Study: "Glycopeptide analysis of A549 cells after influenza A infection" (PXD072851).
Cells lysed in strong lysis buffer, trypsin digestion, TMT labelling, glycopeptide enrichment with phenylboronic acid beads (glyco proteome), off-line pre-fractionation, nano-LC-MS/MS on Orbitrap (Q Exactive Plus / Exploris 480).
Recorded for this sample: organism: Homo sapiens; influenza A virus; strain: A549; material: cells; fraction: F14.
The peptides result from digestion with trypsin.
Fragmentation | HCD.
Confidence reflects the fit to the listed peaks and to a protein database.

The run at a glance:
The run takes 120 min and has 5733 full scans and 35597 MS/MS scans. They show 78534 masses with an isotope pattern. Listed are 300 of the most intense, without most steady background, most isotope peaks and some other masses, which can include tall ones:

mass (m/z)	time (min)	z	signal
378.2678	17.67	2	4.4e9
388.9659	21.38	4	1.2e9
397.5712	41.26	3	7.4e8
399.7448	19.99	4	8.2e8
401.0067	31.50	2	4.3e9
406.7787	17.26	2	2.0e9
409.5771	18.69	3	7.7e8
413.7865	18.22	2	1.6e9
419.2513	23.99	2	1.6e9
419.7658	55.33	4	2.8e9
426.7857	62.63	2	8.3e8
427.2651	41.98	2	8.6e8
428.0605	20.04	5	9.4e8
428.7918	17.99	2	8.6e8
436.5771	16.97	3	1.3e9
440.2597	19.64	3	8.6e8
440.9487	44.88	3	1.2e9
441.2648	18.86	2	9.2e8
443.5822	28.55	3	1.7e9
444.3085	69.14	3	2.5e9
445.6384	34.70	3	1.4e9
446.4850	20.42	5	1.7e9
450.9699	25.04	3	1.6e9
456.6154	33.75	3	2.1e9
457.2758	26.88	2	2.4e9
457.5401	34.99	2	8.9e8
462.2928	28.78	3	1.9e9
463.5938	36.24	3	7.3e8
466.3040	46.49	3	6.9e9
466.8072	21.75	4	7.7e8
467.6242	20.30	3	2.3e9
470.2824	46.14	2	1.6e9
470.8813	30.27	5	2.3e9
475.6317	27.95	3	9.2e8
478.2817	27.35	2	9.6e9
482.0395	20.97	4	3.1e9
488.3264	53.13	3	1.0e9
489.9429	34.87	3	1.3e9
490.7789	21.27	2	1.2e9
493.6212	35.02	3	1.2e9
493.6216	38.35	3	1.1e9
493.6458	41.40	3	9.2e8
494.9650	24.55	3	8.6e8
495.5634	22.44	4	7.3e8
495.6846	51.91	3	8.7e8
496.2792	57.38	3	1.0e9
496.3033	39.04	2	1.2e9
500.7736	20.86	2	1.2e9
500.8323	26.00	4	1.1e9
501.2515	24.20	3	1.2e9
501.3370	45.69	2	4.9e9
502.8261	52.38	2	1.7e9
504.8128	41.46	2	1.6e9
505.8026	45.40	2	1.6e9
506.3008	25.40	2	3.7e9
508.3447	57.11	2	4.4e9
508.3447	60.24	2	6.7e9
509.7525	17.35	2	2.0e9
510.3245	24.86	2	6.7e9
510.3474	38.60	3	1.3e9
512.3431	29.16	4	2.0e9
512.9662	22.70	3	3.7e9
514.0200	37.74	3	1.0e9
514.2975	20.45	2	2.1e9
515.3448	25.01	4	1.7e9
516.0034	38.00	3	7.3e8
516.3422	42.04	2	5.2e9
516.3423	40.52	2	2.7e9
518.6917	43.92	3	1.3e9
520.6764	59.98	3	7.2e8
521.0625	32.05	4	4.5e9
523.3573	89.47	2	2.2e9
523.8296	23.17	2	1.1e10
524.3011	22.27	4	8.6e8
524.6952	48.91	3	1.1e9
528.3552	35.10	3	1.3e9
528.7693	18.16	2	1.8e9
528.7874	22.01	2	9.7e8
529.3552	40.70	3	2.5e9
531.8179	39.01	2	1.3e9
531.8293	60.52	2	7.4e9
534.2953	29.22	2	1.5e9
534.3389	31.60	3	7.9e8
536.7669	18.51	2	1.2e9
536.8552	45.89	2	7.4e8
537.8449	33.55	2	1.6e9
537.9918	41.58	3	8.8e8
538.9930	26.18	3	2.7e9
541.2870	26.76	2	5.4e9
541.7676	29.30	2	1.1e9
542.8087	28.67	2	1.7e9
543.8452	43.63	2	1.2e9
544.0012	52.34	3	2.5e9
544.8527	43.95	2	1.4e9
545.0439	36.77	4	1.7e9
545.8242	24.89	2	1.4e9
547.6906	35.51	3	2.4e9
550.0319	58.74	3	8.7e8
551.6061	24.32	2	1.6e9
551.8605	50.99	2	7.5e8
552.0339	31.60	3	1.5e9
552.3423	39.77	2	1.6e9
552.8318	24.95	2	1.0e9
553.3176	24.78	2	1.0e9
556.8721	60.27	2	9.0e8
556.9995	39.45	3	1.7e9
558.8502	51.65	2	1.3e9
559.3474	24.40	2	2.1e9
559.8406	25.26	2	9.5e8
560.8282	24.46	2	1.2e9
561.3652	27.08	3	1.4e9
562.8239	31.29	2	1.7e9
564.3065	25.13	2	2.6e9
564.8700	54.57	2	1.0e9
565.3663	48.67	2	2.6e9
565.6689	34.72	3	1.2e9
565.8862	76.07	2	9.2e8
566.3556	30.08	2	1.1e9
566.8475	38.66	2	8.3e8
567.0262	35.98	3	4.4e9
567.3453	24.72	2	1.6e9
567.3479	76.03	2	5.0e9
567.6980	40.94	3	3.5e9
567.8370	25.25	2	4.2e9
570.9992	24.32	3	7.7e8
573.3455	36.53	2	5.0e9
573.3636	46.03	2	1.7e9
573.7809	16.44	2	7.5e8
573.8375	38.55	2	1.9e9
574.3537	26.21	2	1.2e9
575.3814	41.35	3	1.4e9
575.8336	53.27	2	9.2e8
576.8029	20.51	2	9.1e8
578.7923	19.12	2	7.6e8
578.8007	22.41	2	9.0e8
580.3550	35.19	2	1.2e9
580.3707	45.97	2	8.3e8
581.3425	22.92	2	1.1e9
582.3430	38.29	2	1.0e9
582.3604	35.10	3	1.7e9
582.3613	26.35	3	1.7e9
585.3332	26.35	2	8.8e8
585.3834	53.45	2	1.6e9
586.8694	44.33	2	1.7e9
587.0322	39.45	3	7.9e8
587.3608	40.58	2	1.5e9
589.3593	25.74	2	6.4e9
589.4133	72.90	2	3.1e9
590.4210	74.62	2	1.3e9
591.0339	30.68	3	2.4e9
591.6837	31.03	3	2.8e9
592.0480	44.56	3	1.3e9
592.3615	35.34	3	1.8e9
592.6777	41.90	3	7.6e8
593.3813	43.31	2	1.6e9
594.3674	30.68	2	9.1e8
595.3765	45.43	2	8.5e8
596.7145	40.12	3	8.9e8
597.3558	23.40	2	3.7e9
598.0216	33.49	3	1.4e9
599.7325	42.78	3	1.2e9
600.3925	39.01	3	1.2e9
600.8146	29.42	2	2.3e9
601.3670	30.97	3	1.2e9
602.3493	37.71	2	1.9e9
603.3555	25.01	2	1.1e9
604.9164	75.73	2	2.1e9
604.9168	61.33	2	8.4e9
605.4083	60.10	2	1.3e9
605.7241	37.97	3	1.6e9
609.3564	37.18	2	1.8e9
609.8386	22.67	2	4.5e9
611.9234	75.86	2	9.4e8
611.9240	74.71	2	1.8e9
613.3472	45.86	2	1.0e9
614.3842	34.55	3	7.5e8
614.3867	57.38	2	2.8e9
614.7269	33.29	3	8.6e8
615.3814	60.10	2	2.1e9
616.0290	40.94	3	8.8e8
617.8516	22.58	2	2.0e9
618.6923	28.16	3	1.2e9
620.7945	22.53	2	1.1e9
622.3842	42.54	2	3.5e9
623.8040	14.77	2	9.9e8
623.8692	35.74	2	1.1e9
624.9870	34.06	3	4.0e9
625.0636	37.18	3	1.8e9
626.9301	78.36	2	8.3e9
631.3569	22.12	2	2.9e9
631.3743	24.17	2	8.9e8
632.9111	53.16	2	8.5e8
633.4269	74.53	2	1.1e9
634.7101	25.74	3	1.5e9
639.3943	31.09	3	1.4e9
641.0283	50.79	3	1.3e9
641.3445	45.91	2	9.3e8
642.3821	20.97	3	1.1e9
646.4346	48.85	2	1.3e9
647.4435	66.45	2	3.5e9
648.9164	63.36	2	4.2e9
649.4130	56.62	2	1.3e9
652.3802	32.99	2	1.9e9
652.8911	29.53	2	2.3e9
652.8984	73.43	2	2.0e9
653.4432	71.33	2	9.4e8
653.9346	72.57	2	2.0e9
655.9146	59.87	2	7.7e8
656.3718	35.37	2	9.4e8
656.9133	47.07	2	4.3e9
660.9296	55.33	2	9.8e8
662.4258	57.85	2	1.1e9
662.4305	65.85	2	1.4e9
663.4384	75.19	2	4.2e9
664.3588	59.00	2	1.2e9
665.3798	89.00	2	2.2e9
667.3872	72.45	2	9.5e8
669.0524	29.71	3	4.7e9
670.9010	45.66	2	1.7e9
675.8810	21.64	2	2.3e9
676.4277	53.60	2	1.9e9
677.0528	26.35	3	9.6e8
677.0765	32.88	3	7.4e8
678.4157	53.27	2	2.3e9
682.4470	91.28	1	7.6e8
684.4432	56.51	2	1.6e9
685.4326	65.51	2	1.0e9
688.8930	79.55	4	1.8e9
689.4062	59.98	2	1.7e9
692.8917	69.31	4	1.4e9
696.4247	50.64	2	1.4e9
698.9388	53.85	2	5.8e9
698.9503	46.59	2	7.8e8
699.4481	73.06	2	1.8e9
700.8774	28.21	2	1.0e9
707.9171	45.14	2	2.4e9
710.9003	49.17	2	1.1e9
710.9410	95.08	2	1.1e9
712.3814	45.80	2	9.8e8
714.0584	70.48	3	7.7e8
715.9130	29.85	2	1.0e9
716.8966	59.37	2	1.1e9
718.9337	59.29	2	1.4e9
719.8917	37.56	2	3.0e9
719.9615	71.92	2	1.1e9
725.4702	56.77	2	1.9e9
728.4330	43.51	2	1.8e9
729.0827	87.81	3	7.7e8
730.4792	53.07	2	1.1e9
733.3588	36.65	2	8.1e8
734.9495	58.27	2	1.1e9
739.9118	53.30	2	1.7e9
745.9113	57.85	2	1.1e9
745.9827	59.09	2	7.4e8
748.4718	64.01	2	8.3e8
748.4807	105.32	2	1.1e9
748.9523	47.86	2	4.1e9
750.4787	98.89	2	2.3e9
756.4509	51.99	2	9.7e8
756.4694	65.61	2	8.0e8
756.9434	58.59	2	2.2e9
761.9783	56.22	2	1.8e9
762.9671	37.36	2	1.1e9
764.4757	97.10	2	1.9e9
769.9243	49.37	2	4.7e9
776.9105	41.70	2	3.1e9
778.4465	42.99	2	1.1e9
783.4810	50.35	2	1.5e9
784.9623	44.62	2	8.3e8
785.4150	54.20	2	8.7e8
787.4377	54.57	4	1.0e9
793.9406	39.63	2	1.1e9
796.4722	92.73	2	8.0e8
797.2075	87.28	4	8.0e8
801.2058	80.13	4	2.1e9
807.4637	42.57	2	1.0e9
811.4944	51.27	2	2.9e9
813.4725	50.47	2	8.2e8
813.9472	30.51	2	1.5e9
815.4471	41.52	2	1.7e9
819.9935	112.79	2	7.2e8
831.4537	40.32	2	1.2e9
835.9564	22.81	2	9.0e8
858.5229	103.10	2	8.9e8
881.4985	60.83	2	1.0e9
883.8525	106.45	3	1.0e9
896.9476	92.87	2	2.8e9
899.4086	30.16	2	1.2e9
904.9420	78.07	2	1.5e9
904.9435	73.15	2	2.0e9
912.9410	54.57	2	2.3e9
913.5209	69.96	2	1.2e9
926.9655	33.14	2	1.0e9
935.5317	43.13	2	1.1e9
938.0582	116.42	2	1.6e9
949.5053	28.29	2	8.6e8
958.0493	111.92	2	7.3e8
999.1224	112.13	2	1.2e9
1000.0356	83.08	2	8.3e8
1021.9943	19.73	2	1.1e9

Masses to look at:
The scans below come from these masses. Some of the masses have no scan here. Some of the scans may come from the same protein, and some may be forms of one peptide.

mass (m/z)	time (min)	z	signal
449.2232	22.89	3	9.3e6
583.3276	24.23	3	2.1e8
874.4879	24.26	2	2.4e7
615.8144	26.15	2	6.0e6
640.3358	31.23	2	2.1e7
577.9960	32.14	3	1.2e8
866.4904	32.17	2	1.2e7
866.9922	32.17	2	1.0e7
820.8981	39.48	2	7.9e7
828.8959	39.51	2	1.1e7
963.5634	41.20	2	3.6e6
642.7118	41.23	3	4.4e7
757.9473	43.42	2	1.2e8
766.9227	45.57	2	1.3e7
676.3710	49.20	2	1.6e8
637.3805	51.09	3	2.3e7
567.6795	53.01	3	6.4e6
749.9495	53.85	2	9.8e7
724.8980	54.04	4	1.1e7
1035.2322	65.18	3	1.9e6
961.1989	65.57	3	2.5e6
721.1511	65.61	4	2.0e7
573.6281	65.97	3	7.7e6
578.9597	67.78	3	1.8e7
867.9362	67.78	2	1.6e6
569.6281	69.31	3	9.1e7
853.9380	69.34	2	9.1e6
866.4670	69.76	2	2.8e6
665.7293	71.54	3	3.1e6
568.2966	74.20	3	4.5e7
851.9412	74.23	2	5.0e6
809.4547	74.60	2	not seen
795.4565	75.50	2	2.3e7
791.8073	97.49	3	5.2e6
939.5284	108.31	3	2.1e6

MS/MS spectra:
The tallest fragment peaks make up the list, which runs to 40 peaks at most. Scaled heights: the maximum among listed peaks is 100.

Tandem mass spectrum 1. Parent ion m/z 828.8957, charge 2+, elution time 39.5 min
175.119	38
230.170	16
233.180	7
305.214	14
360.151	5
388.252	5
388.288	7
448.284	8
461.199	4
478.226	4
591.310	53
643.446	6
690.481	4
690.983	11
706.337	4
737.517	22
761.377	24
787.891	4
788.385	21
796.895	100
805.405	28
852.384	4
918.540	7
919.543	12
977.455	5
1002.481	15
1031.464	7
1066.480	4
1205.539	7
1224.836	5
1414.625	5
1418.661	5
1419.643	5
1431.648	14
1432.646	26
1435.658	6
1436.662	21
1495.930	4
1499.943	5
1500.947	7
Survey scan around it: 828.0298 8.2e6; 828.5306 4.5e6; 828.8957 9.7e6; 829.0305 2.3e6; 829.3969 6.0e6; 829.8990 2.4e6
Putative peptide: (tmtpro)-M(ox)NNGDVDLTSDR
Estimated confidence: 99%
Also possible: none in contention
From: Contactin-1 (CNTN1, Q12860)
Annotated peaks:
y1: 175.119
tag ion: 305.214
y3-17: 360.151
y4-17: 461.199
y4: 478.226
y5: 591.310
y6: 706.337
y7-17: 788.385
precursor-64^2: 796.895
y7: 805.405
b5: 852.384
y9: 977.455
b7-64: 1002.481
b7: 1066.480
y11: 1205.539

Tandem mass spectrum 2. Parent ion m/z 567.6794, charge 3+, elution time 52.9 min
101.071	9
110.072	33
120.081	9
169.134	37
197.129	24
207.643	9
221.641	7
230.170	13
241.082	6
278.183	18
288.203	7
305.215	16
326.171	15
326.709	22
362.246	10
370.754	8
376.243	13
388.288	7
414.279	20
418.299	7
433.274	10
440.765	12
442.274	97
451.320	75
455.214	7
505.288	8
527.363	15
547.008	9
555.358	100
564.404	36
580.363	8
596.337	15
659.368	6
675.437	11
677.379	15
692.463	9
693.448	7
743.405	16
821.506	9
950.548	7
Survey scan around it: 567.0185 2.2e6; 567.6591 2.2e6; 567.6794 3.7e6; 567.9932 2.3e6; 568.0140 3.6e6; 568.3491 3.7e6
Putative peptide: (tmtpro)-HLPVEEQLK(tmtpro)
Estimated confidence: 99%
Also possible: none in contention
From: Peregrin (BRPF1, P55201)
Annotated peaks:
immonium Q: 101.071
immonium H: 110.072
int. PV-28: 169.134
int. PV: 197.129
b1^2: 221.641
b2^2: 278.183
tag ion: 305.215
int. PVE: 326.171
b3^2: 326.709
b4^2: 376.243
a1: 414.279
b5^2: 440.765
b1: 442.274
y1: 451.320
int. PVEE: 455.214
b6^2: 505.288
a2: 527.363
b2: 555.358
y2: 564.404
y3-17: 675.437
y3: 692.463
y4: 821.506
y5: 950.548

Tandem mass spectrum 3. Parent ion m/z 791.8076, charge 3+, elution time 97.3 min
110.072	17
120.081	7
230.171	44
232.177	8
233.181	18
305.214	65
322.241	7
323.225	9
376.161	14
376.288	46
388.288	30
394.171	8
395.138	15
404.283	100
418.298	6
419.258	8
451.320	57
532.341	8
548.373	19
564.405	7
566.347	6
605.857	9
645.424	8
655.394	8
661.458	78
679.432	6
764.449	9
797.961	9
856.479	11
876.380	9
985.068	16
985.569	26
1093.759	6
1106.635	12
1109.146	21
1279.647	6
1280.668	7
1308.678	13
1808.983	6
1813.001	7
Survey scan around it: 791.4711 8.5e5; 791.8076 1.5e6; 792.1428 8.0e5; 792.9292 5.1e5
Putative peptide: (tmtpro)-LK(tmtpro)C(cam)EAVVADVLDK(tmtpro) as its M+1 isotope
Estimated confidence: 90%
Also possible: none in contention
From: Peroxisomal multifunctional enzyme type 2 (HSD17B4, P51659)
Annotated peaks:
tag ion: 305.214
b1: 418.298
y1: 451.320
y2: 566.347
b5^2: 605.857
b6^2: 655.394
y3: 679.432
b9^2: 797.961

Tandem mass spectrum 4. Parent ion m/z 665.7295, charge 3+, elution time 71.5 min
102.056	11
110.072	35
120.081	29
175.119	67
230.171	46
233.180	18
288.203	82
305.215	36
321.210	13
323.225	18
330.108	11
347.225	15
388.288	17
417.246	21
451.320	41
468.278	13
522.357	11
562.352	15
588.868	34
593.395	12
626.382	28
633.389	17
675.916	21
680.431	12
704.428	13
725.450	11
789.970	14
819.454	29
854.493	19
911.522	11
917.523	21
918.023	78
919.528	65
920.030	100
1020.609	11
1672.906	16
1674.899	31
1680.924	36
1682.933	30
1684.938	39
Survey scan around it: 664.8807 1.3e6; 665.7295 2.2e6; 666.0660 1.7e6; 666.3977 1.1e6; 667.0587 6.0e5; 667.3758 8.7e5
Putative peptide: (tmtpro)-GSLAADK(tmtpro)VVEEIR
Estimated confidence: 99%
Also possible: none in contention
From: Peroxisomal multifunctional enzyme type 2 (HSD17B4, P51659)
Annotated peaks:
immonium E: 102.056
y1: 175.119
y2: 288.203
tag ion: 305.215
y3: 417.246
b3: 562.352
y7^2: 588.868
b7^2: 626.382
b4: 633.389
b8^2: 675.916
b5: 704.428
b9^2: 725.450
b10^2: 789.970
b6: 819.454
b11^2: 854.493

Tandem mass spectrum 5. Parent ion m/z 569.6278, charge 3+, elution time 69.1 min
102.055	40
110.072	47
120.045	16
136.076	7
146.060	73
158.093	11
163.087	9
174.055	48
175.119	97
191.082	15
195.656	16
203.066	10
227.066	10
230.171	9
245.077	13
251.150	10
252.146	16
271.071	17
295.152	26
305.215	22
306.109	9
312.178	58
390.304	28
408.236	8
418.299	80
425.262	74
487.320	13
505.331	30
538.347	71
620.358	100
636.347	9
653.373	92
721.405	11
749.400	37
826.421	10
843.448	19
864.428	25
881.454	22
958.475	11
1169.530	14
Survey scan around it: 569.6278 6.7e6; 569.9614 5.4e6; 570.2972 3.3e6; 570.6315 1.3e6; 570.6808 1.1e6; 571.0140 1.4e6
Putative peptide: (tmtpro)-ISDEDW(kyn)DIIHR
Estimated confidence: 90%
Also possible: none in contention
From: Peroxisomal multifunctional enzyme type 2 (HSD17B4, P51659)
Annotated peaks:
immonium E: 102.055
immonium H: 110.072
y1-17: 158.093
y1: 175.119
int. SD: 203.066
int. DE-18: 227.066
int. DE: 245.077
int. IH: 251.150
y2-17: 295.152
tag ion: 305.215
int. DW(kyn): 306.109
y2: 312.178
a1: 390.304
y3-17: 408.236
b1: 418.299
y3: 425.262
b2-18: 487.320
b2: 505.331
y4: 538.347
b3: 620.358
y5-17: 636.347
y5: 653.373
a4: 721.405
b4: 749.400
y6-17: 826.421
y6: 843.448
b5: 864.428
y7: 958.475
b7: 1169.530

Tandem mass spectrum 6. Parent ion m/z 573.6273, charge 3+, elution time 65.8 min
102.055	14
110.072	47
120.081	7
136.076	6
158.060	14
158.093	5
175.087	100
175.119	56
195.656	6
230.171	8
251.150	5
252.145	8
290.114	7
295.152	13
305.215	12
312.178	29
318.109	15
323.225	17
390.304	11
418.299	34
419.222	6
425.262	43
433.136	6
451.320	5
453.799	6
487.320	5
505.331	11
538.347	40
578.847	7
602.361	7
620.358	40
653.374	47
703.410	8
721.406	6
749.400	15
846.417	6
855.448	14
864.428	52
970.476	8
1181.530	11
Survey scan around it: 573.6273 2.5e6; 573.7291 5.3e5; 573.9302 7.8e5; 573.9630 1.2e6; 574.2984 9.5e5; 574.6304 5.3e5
Against scan 5, the neutral mass is about 12.00 Da heavier. The peaks in common include that scan's b3, b4, b5, y1, y2, y3, y4 and y5. Moved by the same mass: that scan's b7 to 1181.530, y6 to 855.448, y7 to 970.476.
Putative peptide: (tmtpro)-ISDEDW(ox)DIIHR
Estimated confidence: 90%
Also possible: none in contention
From: Peroxisomal multifunctional enzyme type 2 (HSD17B4, P51659)
Annotated peaks:
immonium E: 102.055
immonium H: 110.072
y1-17: 158.093
y1: 175.119
int. IH: 251.150
int. DW(ox)-28: 290.114
y2-17: 295.152
tag ion: 305.215
y2: 312.178
int. DW(ox): 318.109
a1: 390.304
b1: 418.299
y6-18^2: 419.222
y3: 425.262
int. DW(ox)D: 433.136
b2-18: 487.320
b2: 505.331
y4: 538.347
b3: 620.358
y5: 653.374
a4: 721.406
b4: 749.400
b5-18: 846.417
y6: 855.448
b5: 864.428
y7: 970.476
b7: 1181.530

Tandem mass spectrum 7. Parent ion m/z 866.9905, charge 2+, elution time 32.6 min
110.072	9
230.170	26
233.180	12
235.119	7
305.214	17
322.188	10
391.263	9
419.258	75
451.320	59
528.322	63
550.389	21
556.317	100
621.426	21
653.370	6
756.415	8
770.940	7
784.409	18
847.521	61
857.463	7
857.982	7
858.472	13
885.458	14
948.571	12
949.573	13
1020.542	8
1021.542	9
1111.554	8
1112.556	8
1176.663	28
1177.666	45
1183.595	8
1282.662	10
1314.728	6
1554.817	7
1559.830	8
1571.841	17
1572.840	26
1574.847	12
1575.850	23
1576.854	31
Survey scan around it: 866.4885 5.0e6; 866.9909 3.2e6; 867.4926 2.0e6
Putative peptide: (tmtpro)-NHPMTPEAVK(tmtpro) as its M+1 isotope
Estimated confidence: 99%
Also possible: none in contention
From: Peroxisomal multifunctional enzyme type 2 (HSD17B4, P51659)
Annotated peaks:
immonium H: 110.072
int. HP: 235.119
tag ion: 305.214
a1: 391.263
b1: 419.258
y1: 451.320
a2: 528.322
y2: 550.389
b2: 556.317
y3: 621.426
b3: 653.370
a4: 756.415
b4: 784.409
y5: 847.521
a5: 857.463
precursor-17^2: 857.982
a5 isotope: 858.472
b5: 885.458
y6: 948.571
y6 isotope: 949.573
b7: 1111.554
b7 isotope: 1112.556
y8: 1176.663
y8 isotope: 1177.666

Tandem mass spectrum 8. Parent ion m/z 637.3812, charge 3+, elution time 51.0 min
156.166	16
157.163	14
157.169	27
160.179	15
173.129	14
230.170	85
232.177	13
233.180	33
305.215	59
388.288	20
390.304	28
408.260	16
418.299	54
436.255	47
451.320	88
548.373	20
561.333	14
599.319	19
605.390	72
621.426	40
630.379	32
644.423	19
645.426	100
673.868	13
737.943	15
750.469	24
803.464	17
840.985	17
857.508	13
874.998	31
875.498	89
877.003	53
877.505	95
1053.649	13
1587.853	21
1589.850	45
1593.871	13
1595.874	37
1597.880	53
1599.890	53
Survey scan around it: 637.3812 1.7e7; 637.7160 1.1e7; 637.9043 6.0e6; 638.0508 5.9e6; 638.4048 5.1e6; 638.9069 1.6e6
Putative peptide: (tmtpro)-MYK(tmtpro)EEGLK(tmtpro)
Estimated confidence: 99%
Also possible: none in contention
From: Solute carrier family 25 member 3 (SLC25A3, Q00325)
Annotated peaks:
tag ion: 305.215
a1: 408.260
b1: 436.255
y1: 451.320
b2: 599.319
y3: 621.426
b6^2: 673.868
y7^2: 737.943
y4: 750.469

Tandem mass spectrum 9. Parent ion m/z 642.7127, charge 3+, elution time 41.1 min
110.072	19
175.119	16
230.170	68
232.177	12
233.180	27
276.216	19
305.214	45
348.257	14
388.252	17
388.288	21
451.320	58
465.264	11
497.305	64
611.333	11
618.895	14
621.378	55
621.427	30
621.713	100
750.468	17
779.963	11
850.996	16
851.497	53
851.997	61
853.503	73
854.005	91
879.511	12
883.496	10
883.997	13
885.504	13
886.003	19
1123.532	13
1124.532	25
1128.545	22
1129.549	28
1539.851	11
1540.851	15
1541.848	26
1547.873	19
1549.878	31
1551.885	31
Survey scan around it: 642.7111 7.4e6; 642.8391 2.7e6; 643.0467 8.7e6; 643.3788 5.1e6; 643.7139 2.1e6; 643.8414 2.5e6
Against scan 8, this peptide measures about 15.99 Da heavier. Recurring here: scan 8's y1, y3 and y4.
Putative peptide: (tmtpro)-M(ox)YK(tmtpro)EEGLK(tmtpro)
Estimated confidence: 90%
Also possible: none in contention
From: Solute carrier family 25 member 3 (SLC25A3, Q00325)
Annotated peaks:
tag ion: 305.214
y1: 451.320
precursor-64^3: 621.378
y3: 621.427
precursor-64^3 isotope: 621.713
y4: 750.468
y5: 879.511

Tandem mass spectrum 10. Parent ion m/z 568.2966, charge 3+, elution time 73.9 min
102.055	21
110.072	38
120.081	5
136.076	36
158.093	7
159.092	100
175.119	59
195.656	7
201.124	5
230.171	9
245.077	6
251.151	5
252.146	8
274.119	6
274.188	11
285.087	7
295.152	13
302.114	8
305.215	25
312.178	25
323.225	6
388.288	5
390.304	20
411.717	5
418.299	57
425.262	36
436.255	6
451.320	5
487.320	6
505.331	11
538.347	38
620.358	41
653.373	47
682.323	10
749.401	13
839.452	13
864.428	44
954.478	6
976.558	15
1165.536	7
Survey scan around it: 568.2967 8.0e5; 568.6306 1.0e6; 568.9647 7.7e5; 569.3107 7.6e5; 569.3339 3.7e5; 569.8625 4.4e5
Compared with scan 5, this peptide measures about 3.99 Da lighter. Recurring here: scan 5's b3, b4, b5, y1, y2, y3, y4 and y5. Moved by the same mass: scan 5's b7 to 1165.536, y6 to 839.452, y7 to 954.478.
Putative peptide: (tmtpro)-ISDEDWDIIHR
Estimated confidence: 99%
Also possible: none in contention
From: Peroxisomal multifunctional enzyme type 2 (HSD17B4, P51659)
Annotated peaks:
immonium E: 102.055
immonium H: 110.072
y1-17: 158.093
immonium W: 159.092
y1: 175.119
int. DE: 245.077
int. IH: 251.151
int. DW-28: 274.119
y2-17: 295.152
int. DW: 302.114
tag ion: 305.215
y2: 312.178
a1: 390.304
y6-17^2: 411.717
b1: 418.299
y3: 425.262
b2-18: 487.320
b2: 505.331
y4: 538.347
b3: 620.358
y5: 653.373
b4: 749.401
y6: 839.452
b5: 864.428
y7: 954.478
b7: 1165.536

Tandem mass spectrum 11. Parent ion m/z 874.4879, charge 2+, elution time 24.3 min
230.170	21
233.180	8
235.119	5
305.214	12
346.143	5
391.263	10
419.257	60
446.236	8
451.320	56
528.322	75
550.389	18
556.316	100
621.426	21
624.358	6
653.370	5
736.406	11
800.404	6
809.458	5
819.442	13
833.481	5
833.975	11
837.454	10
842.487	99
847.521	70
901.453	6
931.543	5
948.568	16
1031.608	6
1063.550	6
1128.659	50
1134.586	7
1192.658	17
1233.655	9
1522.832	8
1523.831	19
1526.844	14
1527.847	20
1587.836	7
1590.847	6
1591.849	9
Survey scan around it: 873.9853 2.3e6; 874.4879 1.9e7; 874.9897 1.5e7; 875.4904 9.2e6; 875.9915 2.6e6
Putative peptide: (tmtpro)-NHPM(ox)TPEAVK(tmtpro)
Estimated confidence: 99%
Also possible: none in contention
From: Peroxisomal multifunctional enzyme type 2 (HSD17B4, P51659)
Annotated peaks:
int. HP: 235.119
tag ion: 305.214
int. PM(ox)T: 346.143
a1: 391.263
b1: 419.257
y1: 451.320
a2: 528.322
y2: 550.389
b2: 556.316
y3: 621.426
b3: 653.370
b4-64: 736.406
b4: 800.404
b5-64: 837.454
precursor-64^2: 842.487
y5: 847.521
b5: 901.453
y6-17: 931.543
y6: 948.568
y7-64: 1031.608
b7-64: 1063.550
y8-64: 1128.659
b8-64: 1134.586
y8: 1192.658
b9-64: 1233.655

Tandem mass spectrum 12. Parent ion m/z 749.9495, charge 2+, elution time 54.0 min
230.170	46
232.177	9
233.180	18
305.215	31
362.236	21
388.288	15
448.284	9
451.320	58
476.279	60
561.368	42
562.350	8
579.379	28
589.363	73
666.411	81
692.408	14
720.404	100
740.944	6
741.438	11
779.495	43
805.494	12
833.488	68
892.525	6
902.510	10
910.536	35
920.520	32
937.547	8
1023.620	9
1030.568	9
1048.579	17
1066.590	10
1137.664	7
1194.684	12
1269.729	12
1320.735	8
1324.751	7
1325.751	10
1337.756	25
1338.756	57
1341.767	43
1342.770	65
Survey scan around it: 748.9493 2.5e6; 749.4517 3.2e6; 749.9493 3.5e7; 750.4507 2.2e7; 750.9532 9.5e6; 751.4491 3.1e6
Putative peptide: (tmtpro)-GNIMLSQK(tmtpro)
Estimated confidence: 99%
Also possible: none in contention
From: Peroxisomal multifunctional enzyme type 2 (HSD17B4, P51659)
Annotated peaks:
tag ion: 305.215
b1: 362.236
a2: 448.284
y1: 451.320
b2: 476.279
a3: 561.368
y2-17: 562.350
y2: 579.379
b3: 589.363
y3: 666.411
a4: 692.408
b4: 720.404
precursor-18^2: 740.944
precursor-17^2: 741.438
y4: 779.495
a5: 805.494
b5: 833.488
y5-18: 892.525
b6-18: 902.510
y5: 910.536
b6: 920.520
y6: 1023.620
b7-18: 1030.568
b7: 1048.579
y7: 1137.664

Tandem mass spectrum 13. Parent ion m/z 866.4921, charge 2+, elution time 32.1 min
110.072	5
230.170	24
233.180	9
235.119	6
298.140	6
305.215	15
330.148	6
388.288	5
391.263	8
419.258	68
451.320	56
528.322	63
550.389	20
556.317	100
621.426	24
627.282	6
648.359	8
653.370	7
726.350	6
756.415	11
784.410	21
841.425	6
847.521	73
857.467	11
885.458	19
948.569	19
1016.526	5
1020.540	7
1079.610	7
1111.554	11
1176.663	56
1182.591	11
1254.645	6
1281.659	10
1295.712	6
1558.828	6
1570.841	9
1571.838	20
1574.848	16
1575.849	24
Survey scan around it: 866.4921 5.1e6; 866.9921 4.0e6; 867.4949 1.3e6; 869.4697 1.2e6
Relative to scan 11, the neutral mass is about 15.99 Da lighter. Shared peaks include scan 11's b1, b2, b3, y1, y2, y3, y5 and y6. Moved by the same mass: scan 11's b4 to 784.410, b5 to 885.458, y8 to 1176.663.
Putative peptide: (tmtpro)-NHPMTPEAVK(tmtpro)
Estimated confidence: 99%
Also possible: none in contention
From: Peroxisomal multifunctional enzyme type 2 (HSD17B4, P51659)
Annotated peaks:
immonium H: 110.072
int. HP: 235.119
int. PEA: 298.140
tag ion: 305.215
int. PMT: 330.148
a1: 391.263
b1: 419.258
y1: 451.320
a2: 528.322
y2: 550.389
b2: 556.317
y3: 621.426
int. PMTPEA: 627.282
y9-18^2: 648.359
b3: 653.370
a4: 756.415
b4: 784.410
y5: 847.521
a5: 857.467
b5: 885.458
y6: 948.569
y7: 1079.610
b7: 1111.554
y8: 1176.663
b8: 1182.591
b9: 1281.659
y9-18: 1295.712

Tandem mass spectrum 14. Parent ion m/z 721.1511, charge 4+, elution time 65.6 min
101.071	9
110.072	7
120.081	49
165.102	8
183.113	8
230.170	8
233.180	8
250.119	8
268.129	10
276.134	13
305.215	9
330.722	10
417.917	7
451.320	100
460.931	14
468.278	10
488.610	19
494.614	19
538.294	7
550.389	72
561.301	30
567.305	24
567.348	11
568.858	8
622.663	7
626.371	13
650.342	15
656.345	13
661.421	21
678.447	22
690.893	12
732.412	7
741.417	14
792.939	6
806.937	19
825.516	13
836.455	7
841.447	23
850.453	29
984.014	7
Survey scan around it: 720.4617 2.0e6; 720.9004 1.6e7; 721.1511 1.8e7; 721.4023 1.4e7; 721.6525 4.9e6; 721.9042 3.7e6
Putative peptide: (tmtpro)-YVHK(tmtpro)DETMSPSTAFQVK(tmtpro) as its M+1 isotope
Estimated confidence: 99%
Also possible: none in contention
From: Contactin-1 (CNTN1, Q12860)
Annotated peaks:
immonium Q: 101.071
immonium H: 110.072
immonium F: 120.081
int. FQ: 276.134
tag ion: 305.215
b5^3: 417.917
y1: 451.320
b6^3: 460.931
b1: 468.278
b7^3: 494.614
b8^3: 538.294
y2: 550.389
b9^3: 567.305
b2: 567.348
b4^2: 568.858
b5^2: 626.371
y3-17: 661.421
y3: 678.447
b6^2: 690.893
b7-18^2: 732.412
b7^2: 741.417
b8^2: 806.937
y4: 825.516
b9-18^2: 841.447
b9^2: 850.453
b12-18^2: 984.014

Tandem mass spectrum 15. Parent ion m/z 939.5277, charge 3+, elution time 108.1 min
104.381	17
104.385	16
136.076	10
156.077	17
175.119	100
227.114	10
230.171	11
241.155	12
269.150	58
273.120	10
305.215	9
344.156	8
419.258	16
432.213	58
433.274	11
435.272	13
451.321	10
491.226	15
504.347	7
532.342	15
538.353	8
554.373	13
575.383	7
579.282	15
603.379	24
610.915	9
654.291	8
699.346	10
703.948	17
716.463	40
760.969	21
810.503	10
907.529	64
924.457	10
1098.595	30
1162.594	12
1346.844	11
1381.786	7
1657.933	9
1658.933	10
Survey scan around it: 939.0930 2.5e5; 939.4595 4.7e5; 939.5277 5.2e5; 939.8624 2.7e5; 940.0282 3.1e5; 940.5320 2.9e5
Putative peptide: (tmtpro)-K(tmtpro)GTVLLADNVIC(cam)PGAPDFLAH
Estimated confidence: 90%
Also possible: none in contention
From: Catechol O-methyltransferase (COMT, P21964)
Annotated peaks:
y1: 156.077
y2: 227.114
tag ion: 305.215
b5^2: 554.373
b6^2: 610.915
y6: 699.346
b8^2: 703.948
b9^2: 760.969
b10^2: 810.503
y9: 924.457

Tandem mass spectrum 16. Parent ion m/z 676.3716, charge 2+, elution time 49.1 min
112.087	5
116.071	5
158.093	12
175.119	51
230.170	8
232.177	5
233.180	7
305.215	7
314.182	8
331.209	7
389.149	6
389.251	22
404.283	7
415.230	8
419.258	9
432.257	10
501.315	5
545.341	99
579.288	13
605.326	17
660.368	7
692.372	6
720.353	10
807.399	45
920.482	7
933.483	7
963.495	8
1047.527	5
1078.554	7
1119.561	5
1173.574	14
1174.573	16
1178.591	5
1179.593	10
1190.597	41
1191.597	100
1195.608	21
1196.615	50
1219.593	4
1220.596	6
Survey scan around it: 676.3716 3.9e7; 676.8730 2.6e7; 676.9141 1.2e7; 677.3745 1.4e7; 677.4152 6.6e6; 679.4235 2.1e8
Putative peptide: (tmtpro)-NC(cam)IDITGVR
Estimated confidence: 99%
Also possible: none in contention
From: Vesicular integral-membrane protein VIP36 (LMAN2, Q12907)
Annotated peaks:
immonium R-17: 112.087
y1-17: 158.093
y1: 175.119
tag ion: 305.215
y3-17: 314.182
y3: 331.209
int. C(cam)ID: 389.149
y4-17: 415.230
b1: 419.258
y4: 432.257
y5: 545.341
b2: 579.288
y6: 660.368
b3: 692.372
b4: 807.399
b5: 920.482
y8: 933.483
b7: 1078.554

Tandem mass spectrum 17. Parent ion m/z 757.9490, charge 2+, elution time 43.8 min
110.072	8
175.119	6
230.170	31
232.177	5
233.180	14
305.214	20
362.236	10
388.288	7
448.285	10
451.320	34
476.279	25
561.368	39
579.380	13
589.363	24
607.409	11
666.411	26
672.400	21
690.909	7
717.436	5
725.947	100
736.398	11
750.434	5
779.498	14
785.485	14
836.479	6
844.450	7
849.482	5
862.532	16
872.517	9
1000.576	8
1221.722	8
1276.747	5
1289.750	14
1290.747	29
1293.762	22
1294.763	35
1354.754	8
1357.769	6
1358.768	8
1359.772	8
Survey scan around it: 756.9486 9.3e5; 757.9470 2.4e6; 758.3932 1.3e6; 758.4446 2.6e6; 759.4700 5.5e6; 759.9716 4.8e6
Compared with scan 12, the neutral mass is about 16.00 Da heavier. The peaks in common include that scan's b1, b2, b3, y1, y2, y3 and y4. Shifted by that mass: scan 12's b4 to 736.398, b5 to 849.482.
Putative peptide: (tmtpro)-GNIM(ox)LSQK(tmtpro)
Estimated confidence: 99%
Also possible: none in contention
From: Peroxisomal multifunctional enzyme type 2 (HSD17B4, P51659)
Annotated peaks:
tag ion: 305.214
b1: 362.236
a2: 448.285
y1: 451.320
b2: 476.279
a3: 561.368
y2: 579.380
b3: 589.363
y3: 666.411
b4-64: 672.400
precursor-64^2: 725.947
b4: 736.398
y4: 779.498
b5-64: 785.485
b5: 849.482
y5-64: 862.532
b6-64: 872.517
b7-64: 1000.576

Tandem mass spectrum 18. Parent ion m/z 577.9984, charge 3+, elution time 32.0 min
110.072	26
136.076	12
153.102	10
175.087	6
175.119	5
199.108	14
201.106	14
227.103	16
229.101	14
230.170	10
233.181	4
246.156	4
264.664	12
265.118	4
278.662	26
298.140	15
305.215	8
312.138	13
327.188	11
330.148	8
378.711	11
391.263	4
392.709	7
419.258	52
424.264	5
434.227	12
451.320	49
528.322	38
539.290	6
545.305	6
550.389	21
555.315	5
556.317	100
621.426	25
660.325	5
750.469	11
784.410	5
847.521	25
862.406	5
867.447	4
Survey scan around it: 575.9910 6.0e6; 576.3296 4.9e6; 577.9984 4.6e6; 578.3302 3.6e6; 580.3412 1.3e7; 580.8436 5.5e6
The same neutral mass as scan 13, in a different charge state and at about the same time. The peaks in common include that scan's b1, b2, b4, y1, y2, y3 and y5.
Putative peptide: (tmtpro)-NHPMTPEAVK(tmtpro)
Estimated confidence: 99%
Also possible: none in contention
From: Peroxisomal multifunctional enzyme type 2 (HSD17B4, P51659)
Annotated peaks:
immonium H: 110.072
int. TP: 199.108
int. PM-28: 201.106
int. PE: 227.103
int. PM: 229.101
b2^2: 278.662
int. PEA: 298.140
tag ion: 305.215
int. PMT-18: 312.138
b3^2: 327.188
int. PMT: 330.148
a1: 391.263
b4^2: 392.709
b1: 419.258
y5^2: 424.264
b5-18^2: 434.227
y1: 451.320
a2: 528.322
b2-17: 539.290
y2: 550.389
b2: 556.317
y3: 621.426
y4: 750.469
b4: 784.410
y5: 847.521
b5-18: 867.447

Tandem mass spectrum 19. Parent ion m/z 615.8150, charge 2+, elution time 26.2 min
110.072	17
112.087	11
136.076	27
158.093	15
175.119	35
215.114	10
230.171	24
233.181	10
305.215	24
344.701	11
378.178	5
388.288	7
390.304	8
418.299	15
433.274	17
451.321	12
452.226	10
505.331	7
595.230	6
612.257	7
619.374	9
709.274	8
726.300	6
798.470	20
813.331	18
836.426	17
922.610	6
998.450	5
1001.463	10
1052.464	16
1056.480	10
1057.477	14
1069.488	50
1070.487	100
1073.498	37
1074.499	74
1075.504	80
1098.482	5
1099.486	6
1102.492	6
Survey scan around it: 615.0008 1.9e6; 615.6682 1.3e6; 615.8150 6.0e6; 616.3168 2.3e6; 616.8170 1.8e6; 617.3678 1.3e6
Putative peptide: (tmtpro)-LSNC(cam)GYGR
Estimated confidence: 99%
Also possible: none in contention
From: Protein PRRC2B (PRRC2B, Q5JSZ5)
Annotated peaks:
immonium R-17: 112.087
immonium Y: 136.076
y1-17: 158.093
y1: 175.119
y2-17: 215.114
tag ion: 305.215
y3-17: 378.178
a1: 390.304
b1: 418.299
y4: 452.226
b2: 505.331
y5-17: 595.230
y5: 612.257
b3: 619.374
y6-17: 709.274
y6: 726.300
y7: 813.331
b5: 836.426

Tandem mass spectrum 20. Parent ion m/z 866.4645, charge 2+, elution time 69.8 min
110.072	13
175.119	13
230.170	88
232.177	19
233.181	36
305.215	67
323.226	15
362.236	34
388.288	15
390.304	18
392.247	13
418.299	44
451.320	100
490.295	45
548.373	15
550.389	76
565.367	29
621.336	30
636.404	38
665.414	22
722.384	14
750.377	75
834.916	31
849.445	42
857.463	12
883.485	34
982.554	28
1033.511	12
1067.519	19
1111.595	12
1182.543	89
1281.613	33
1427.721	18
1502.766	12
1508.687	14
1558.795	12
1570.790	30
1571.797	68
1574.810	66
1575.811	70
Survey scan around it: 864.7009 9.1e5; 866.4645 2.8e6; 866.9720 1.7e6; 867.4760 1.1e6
Putative peptide: (tmtpro)-GQMEVW(diox)DVK(tmtpro)
Estimated confidence: 90%
Also possible: none in contention
From: Eukaryotic translation initiation factor 2A (EIF2A, Q9BY44)
Annotated peaks:
tag ion: 305.215
b1: 362.236
y1: 451.320
b2: 490.295
y2: 550.389
b3: 621.336
y3: 665.414
a4: 722.384
b4: 750.377
b5: 849.445
precursor-18^2: 857.463
y4: 883.485
y5: 982.554
b6: 1067.519
y6: 1111.595
b7: 1182.543
b8: 1281.613

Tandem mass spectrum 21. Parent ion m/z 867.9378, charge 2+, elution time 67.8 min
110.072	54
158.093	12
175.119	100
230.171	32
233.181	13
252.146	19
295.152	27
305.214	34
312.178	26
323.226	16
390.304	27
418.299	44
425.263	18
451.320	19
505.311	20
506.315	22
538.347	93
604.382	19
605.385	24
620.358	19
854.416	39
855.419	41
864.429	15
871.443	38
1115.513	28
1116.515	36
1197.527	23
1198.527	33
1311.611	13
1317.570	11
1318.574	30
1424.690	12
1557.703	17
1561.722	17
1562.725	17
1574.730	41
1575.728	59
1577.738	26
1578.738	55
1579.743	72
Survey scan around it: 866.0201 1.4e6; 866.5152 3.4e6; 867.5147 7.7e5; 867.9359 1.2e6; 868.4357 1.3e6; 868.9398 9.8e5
Relative to scan 10, the neutral mass is about 31.99 Da heavier. Shared peaks include scan 10's b1, b3, b5, y1, y2, y3 and y4. Shifted by that mass: scan 10's b7 to 1197.527, y6 to 871.443.
Putative peptide: (tmtpro)-ISDEDW(diox)DIIHR
Estimated confidence: 90%
Also possible: none in contention
From: Peroxisomal multifunctional enzyme type 2 (HSD17B4, P51659)
Annotated peaks:
immonium H: 110.072
y1-17: 158.093
y1: 175.119
y2-17: 295.152
tag ion: 305.214
y2: 312.178
a1: 390.304
b1: 418.299
y3: 425.263
y4: 538.347
b3: 620.358
y6-17: 854.416
y6-17 isotope: 855.419
b5: 864.429
y6: 871.443
y8: 1115.513
y8 isotope: 1116.515
b7: 1197.527
b7 isotope: 1198.527
y10: 1317.570

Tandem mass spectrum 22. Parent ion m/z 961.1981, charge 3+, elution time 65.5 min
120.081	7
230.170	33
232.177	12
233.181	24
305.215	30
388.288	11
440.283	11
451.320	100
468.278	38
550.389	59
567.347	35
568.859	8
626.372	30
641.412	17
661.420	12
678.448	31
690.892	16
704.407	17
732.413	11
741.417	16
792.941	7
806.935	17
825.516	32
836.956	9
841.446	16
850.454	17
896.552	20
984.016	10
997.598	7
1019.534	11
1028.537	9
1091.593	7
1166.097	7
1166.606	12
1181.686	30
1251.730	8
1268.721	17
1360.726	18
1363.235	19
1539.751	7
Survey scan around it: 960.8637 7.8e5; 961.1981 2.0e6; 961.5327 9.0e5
Putative peptide: (tmtpro)-YVHK(tmtpro)DETMSPSTAFQVK(tmtpro) as its M+1 isotope
Estimated confidence: 99%
Also possible: none in contention
From: Contactin-1 (CNTN1, Q12860)
Annotated peaks:
immonium F: 120.081
tag ion: 305.215
a1: 440.283
y1: 451.320
b1: 468.278
y2: 550.389
b2: 567.347
b4^2: 568.859
b5^2: 626.372
y3-17: 661.420
y3: 678.448
b6^2: 690.892
b3: 704.407
b7-18^2: 732.413
b7^2: 741.417
b8^2: 806.935
y4: 825.516
b9-18^2: 841.446
b9^2: 850.454
y5: 896.552
b12-18^2: 984.016
y6: 997.598
b13-18^2: 1019.534
b13^2: 1028.537
b15^2: 1166.097
b15^2 isotope: 1166.606
y8: 1181.686
b5: 1251.730
y9: 1268.721

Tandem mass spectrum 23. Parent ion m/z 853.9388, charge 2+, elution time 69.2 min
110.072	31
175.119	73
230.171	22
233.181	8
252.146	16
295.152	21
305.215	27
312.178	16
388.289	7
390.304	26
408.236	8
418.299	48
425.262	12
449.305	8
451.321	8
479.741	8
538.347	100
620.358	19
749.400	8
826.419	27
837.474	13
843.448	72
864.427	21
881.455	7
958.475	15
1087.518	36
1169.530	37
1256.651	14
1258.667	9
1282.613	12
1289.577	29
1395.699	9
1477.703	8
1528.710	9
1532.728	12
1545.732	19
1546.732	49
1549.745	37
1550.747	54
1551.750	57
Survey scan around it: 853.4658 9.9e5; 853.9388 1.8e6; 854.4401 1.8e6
Same neutral mass as scan 5, at another charge and at about the same time. The peaks in common include that scan's b5, b7, y1, y2, y3, y4, y6 and y7.
Putative peptide: (tmtpro)-ISDEDW(kyn)DIIHR
Estimated confidence: 90%
Also possible: none in contention
From: Peroxisomal multifunctional enzyme type 2 (HSD17B4, P51659)
Annotated peaks:
immonium H: 110.072
y1: 175.119
y2-17: 295.152
tag ion: 305.215
y2: 312.178
a1: 390.304
y3-17: 408.236
b1: 418.299
y3: 425.262
y7^2: 479.741
y4: 538.347
b3: 620.358
b4: 749.400
y6-17: 826.419
y6: 843.448
b5: 864.427
y7: 958.475
y8: 1087.518
b7: 1169.530
b8: 1282.613
y10: 1289.577
b9: 1395.699

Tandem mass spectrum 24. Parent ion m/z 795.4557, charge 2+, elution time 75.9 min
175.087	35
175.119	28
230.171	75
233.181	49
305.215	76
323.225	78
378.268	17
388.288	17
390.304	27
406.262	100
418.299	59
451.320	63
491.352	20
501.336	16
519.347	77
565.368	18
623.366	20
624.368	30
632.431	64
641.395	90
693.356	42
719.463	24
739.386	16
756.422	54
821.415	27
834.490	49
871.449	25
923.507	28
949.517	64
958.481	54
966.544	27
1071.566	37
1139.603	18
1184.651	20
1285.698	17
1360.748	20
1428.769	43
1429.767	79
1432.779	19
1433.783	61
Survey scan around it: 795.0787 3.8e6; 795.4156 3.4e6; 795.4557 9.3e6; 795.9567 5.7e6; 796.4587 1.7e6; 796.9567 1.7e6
Putative peptide: (tmtpro)-TILSDDW(kyn)K(tmtpro)
Estimated confidence: 90%
Also possible: none in contention
From: Contactin-1 (CNTN1, Q12860)
Annotated peaks:
tag ion: 305.215
a1: 378.268
b1: 406.262
y1: 451.320
a2: 491.352
b2-18: 501.336
b2: 519.347
y2-17: 624.368
b3: 632.431
y2: 641.395
b4: 719.463
y3: 756.422
b5: 834.490
y4: 871.449
b6: 949.517
y5: 958.481
y6: 1071.566
y7: 1184.651

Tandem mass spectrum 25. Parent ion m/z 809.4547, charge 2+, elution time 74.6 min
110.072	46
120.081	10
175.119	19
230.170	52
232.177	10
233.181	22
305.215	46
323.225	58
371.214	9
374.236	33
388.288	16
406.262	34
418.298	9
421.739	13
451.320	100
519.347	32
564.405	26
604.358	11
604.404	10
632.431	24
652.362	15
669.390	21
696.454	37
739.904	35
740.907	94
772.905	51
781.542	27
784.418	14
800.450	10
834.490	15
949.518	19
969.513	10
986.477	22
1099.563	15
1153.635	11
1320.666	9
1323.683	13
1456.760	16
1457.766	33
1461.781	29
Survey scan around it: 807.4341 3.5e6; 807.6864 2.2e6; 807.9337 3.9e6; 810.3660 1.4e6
Against scan 24, this peptide measures about 28.00 Da heavier. The peaks in common include that scan's b1, b2, b3, b5, b6 and y1. Moved by the same mass: scan 24's y2 to 669.390, y3 to 784.418, y5 to 986.477, y6 to 1099.563.
Putative peptide: (tmtpro)-TILSDDW(diox)K(tmtpro)
Estimated confidence: 90%
Also possible: none in contention
From: Contactin-1 (CNTN1, Q12860)
Annotated peaks:
tag ion: 305.215
b1: 406.262
y1: 451.320
b2: 519.347
b3: 632.431
y2-17: 652.362
y2: 669.390
y3: 784.418
precursor-18^2: 800.450
b5: 834.490
b6: 949.518
y5: 986.477
y6: 1099.563

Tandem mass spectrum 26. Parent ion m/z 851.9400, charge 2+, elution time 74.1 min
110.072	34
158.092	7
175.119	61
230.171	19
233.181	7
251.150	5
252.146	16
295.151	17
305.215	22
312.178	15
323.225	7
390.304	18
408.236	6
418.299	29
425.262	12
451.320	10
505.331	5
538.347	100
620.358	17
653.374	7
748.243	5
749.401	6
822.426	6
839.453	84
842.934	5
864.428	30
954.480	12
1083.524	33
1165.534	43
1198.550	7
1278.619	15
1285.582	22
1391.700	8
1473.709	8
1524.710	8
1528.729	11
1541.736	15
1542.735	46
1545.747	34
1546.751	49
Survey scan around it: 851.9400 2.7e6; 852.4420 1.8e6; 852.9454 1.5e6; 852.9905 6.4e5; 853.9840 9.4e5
The same neutral mass as scan 10, in a different charge state and at about the same time. The peaks in common include that scan's b7, y1, y2, y3, y4, y5, y6 and y7.
Putative peptide: (tmtpro)-ISDEDWDIIHR
Estimated confidence: 99%
Also possible: none in contention
From: Peroxisomal multifunctional enzyme type 2 (HSD17B4, P51659)
Annotated peaks:
immonium H: 110.072
y1-17: 158.092
y1: 175.119
int. IH: 251.150
y2-17: 295.151
tag ion: 305.215
y2: 312.178
a1: 390.304
y3-17: 408.236
b1: 418.299
y3: 425.262
b2: 505.331
y4: 538.347
b3: 620.358
y5: 653.374
b4: 749.401
y6-17: 822.426
y6: 839.453
precursor-18^2: 842.934
b5: 864.428
y7: 954.480
y8: 1083.524
b7: 1165.534
y9: 1198.550
b8: 1278.619
y10: 1285.582
b9: 1391.700

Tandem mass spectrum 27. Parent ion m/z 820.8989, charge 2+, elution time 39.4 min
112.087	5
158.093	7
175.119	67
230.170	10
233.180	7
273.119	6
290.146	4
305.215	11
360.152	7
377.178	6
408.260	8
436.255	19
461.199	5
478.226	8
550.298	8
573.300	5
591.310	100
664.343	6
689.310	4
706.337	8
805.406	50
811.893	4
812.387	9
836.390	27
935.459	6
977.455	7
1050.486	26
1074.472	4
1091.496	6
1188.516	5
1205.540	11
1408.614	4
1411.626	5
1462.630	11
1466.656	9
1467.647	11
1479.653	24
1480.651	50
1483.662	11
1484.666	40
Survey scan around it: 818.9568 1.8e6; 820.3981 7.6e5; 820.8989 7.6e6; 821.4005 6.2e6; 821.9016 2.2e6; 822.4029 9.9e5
Against scan 1, this peptide measures about 15.99 Da lighter. Recurring here: that scan's y1, y4, y5, y6, y7, y9 and y11. Moved by the same mass: scan 1's b5 to 836.390, b7 to 1050.486.
Putative peptide: (tmtpro)-MNNGDVDLTSDR
Estimated confidence: 99%
Also possible: none in contention
From: Contactin-1 (CNTN1, Q12860)
Annotated peaks:
immonium R-17: 112.087
y1-17: 158.093
y1: 175.119
y2-17: 273.119
y2: 290.146
tag ion: 305.215
y3-17: 360.152
y3: 377.178
a1: 408.260
b1: 436.255
y4-17: 461.199
y4: 478.226
b2: 550.298
y5-18: 573.300
y5: 591.310
b3: 664.343
y6-17: 689.310
y6: 706.337
y7: 805.406
precursor-18^2: 811.893
precursor-17^2: 812.387
b5: 836.390
b6: 935.459
y9: 977.455
b7: 1050.486
y10-17: 1074.472
y10: 1091.496
y11-17: 1188.516
y11: 1205.540

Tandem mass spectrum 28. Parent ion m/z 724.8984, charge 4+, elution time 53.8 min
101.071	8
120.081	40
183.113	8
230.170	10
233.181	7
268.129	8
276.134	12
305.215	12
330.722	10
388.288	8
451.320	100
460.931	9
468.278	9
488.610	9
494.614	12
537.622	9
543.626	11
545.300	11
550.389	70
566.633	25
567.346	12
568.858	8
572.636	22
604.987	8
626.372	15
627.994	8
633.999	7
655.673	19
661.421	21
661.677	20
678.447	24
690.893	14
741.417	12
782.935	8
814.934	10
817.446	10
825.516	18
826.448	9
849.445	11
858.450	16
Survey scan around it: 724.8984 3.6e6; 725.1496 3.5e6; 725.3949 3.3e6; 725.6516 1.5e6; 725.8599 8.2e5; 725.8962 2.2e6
Putative peptide: (tmtpro)-YVHK(tmtpro)DETM(ox)SPSTAFQVK(tmtpro)
Estimated confidence: 99%
Also possible: none in contention
From: Contactin-1 (CNTN1, Q12860)
Annotated peaks:
immonium Q: 101.071
immonium F: 120.081
int. FQ: 276.134
tag ion: 305.215
y1: 451.320
b6^3: 460.931
b1: 468.278
b7^3: 494.614
b8^3: 543.626
y2: 550.389
b2: 567.346
b4^2: 568.858
b9^3: 572.636
b10^3: 604.987
b5^2: 626.372
b11^3: 633.999
y3-17: 661.421
y3: 678.447
b6^2: 690.893
b7^2: 741.417
b8^2: 814.934
y4: 825.516
b9-18^2: 849.445
b9^2: 858.450

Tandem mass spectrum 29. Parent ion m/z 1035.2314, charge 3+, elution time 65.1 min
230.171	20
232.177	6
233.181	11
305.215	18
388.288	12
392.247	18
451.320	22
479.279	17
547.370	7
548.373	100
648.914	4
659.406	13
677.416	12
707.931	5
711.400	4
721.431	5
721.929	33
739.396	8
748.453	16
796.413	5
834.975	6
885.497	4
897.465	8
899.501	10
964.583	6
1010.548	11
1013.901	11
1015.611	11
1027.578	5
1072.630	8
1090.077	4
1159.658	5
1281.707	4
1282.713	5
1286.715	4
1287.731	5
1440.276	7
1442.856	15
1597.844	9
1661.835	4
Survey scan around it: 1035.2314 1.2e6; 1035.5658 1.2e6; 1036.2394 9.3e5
Putative peptide: (tmtpro)-SSPYGTLK(tmtpro)PEEM(ox)SGPGLAEPK(tmtpro)
Estimated confidence: 99%
Also possible: none in contention
From: Protein PRRC2B (PRRC2B, Q5JSZ5)
Annotated peaks:
tag ion: 305.215
b1: 392.247
y1: 451.320
b2: 479.279
y2: 548.373
y3-18: 659.406
y3: 677.416
a4: 711.400
b8^2: 721.929
b4: 739.396
y4: 748.453
b5: 796.413
b10^2: 834.975
b6: 897.465
b11^2: 899.501
int. PYGTLK(tmtpro): 964.583
b7: 1010.548
precursor-64^3: 1013.901
y7: 1015.611
y8: 1072.630
y9: 1159.658
b8: 1442.856
y13-64: 1597.844
y13: 1661.835

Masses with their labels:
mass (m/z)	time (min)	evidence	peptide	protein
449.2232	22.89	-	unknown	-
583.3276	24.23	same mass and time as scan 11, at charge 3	(tmtpro)-NHPM(ox)TPEAVK(tmtpro)	HSD17B4
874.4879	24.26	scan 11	(tmtpro)-NHPM(ox)TPEAVK(tmtpro)	HSD17B4
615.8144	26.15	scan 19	(tmtpro)-LSNC(cam)GYGR	PRRC2B
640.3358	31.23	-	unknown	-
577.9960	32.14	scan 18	(tmtpro)-NHPMTPEAVK(tmtpro)	HSD17B4
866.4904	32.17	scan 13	(tmtpro)-NHPMTPEAVK(tmtpro)	HSD17B4
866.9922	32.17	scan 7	(tmtpro)-NHPMTPEAVK(tmtpro) as its M+1 isotope	HSD17B4
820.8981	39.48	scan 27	(tmtpro)-MNNGDVDLTSDR	CNTN1
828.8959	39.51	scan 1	(tmtpro)-M(ox)NNGDVDLTSDR	CNTN1
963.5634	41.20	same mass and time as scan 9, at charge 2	(tmtpro)-M(ox)YK(tmtpro)EEGLK(tmtpro)	SLC25A3
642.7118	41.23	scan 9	(tmtpro)-M(ox)YK(tmtpro)EEGLK(tmtpro)	SLC25A3
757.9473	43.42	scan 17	(tmtpro)-GNIM(ox)LSQK(tmtpro)	HSD17B4
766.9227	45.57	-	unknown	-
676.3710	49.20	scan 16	(tmtpro)-NC(cam)IDITGVR	LMAN2
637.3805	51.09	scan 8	(tmtpro)-MYK(tmtpro)EEGLK(tmtpro)	SLC25A3
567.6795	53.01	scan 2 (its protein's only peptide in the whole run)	(tmtpro)-HLPVEEQLK(tmtpro)	BRPF1 (rests on one peptide)
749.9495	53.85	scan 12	(tmtpro)-GNIMLSQK(tmtpro)	HSD17B4
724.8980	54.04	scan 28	(tmtpro)-YVHK(tmtpro)DETM(ox)SPSTAFQVK(tmtpro)	CNTN1
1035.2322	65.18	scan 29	(tmtpro)-SSPYGTLK(tmtpro)PEEM(ox)SGPGLAEPK(tmtpro)	PRRC2B
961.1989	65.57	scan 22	(tmtpro)-YVHK(tmtpro)DETMSPSTAFQVK(tmtpro) as its M+1 isotope	CNTN1
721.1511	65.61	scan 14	(tmtpro)-YVHK(tmtpro)DETMSPSTAFQVK(tmtpro) as its M+1 isotope	CNTN1
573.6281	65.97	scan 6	(tmtpro)-ISDEDW(ox)DIIHR	HSD17B4
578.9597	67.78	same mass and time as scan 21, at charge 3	(tmtpro)-ISDEDW(diox)DIIHR	HSD17B4
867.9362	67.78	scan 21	(tmtpro)-ISDEDW(diox)DIIHR	HSD17B4
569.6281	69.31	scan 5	(tmtpro)-ISDEDW(kyn)DIIHR	HSD17B4
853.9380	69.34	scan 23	(tmtpro)-ISDEDW(kyn)DIIHR	HSD17B4
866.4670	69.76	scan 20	(tmtpro)-GQMEVW(diox)DVK(tmtpro)	EIF2A
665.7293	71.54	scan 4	(tmtpro)-GSLAADK(tmtpro)VVEEIR	HSD17B4
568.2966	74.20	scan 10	(tmtpro)-ISDEDWDIIHR	HSD17B4
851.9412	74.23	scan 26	(tmtpro)-ISDEDWDIIHR	HSD17B4
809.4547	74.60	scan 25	(tmtpro)-TILSDDW(diox)K(tmtpro)	CNTN1
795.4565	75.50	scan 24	(tmtpro)-TILSDDW(kyn)K(tmtpro)	CNTN1
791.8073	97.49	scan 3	(tmtpro)-LK(tmtpro)C(cam)EAVVADVLDK(tmtpro) as its M+1 isotope	HSD17B4
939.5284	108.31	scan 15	(tmtpro)-K(tmtpro)GTVLLADNVIC(cam)PGAPDFLAH	COMT

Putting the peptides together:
- Scans 1, 14, 22, 24, 25, 27 and 28: 3 peptides of Contactin-1 (CNTN1, Q12860). These scans cover residues 79-90, 643-650 and 767-783 of its 1018 residues.
- Scans 3, 4, 5, 6, 7, 10, 11, 12, 13, 17, 18, 21, 23 and 26: 5 peptides of Peroxisomal multifunctional enzyme type 2 (HSD17B4, P51659). These scans cover residues 51-63, 111-121, 261-270, 423-435 and 718-725 of its 736 residues.
- Scans 19 and 29: 2 peptides of Protein PRRC2B (PRRC2B, Q5JSZ5). These scans cover residues 1209-1216 and 1690-1710 of its 2229 residues.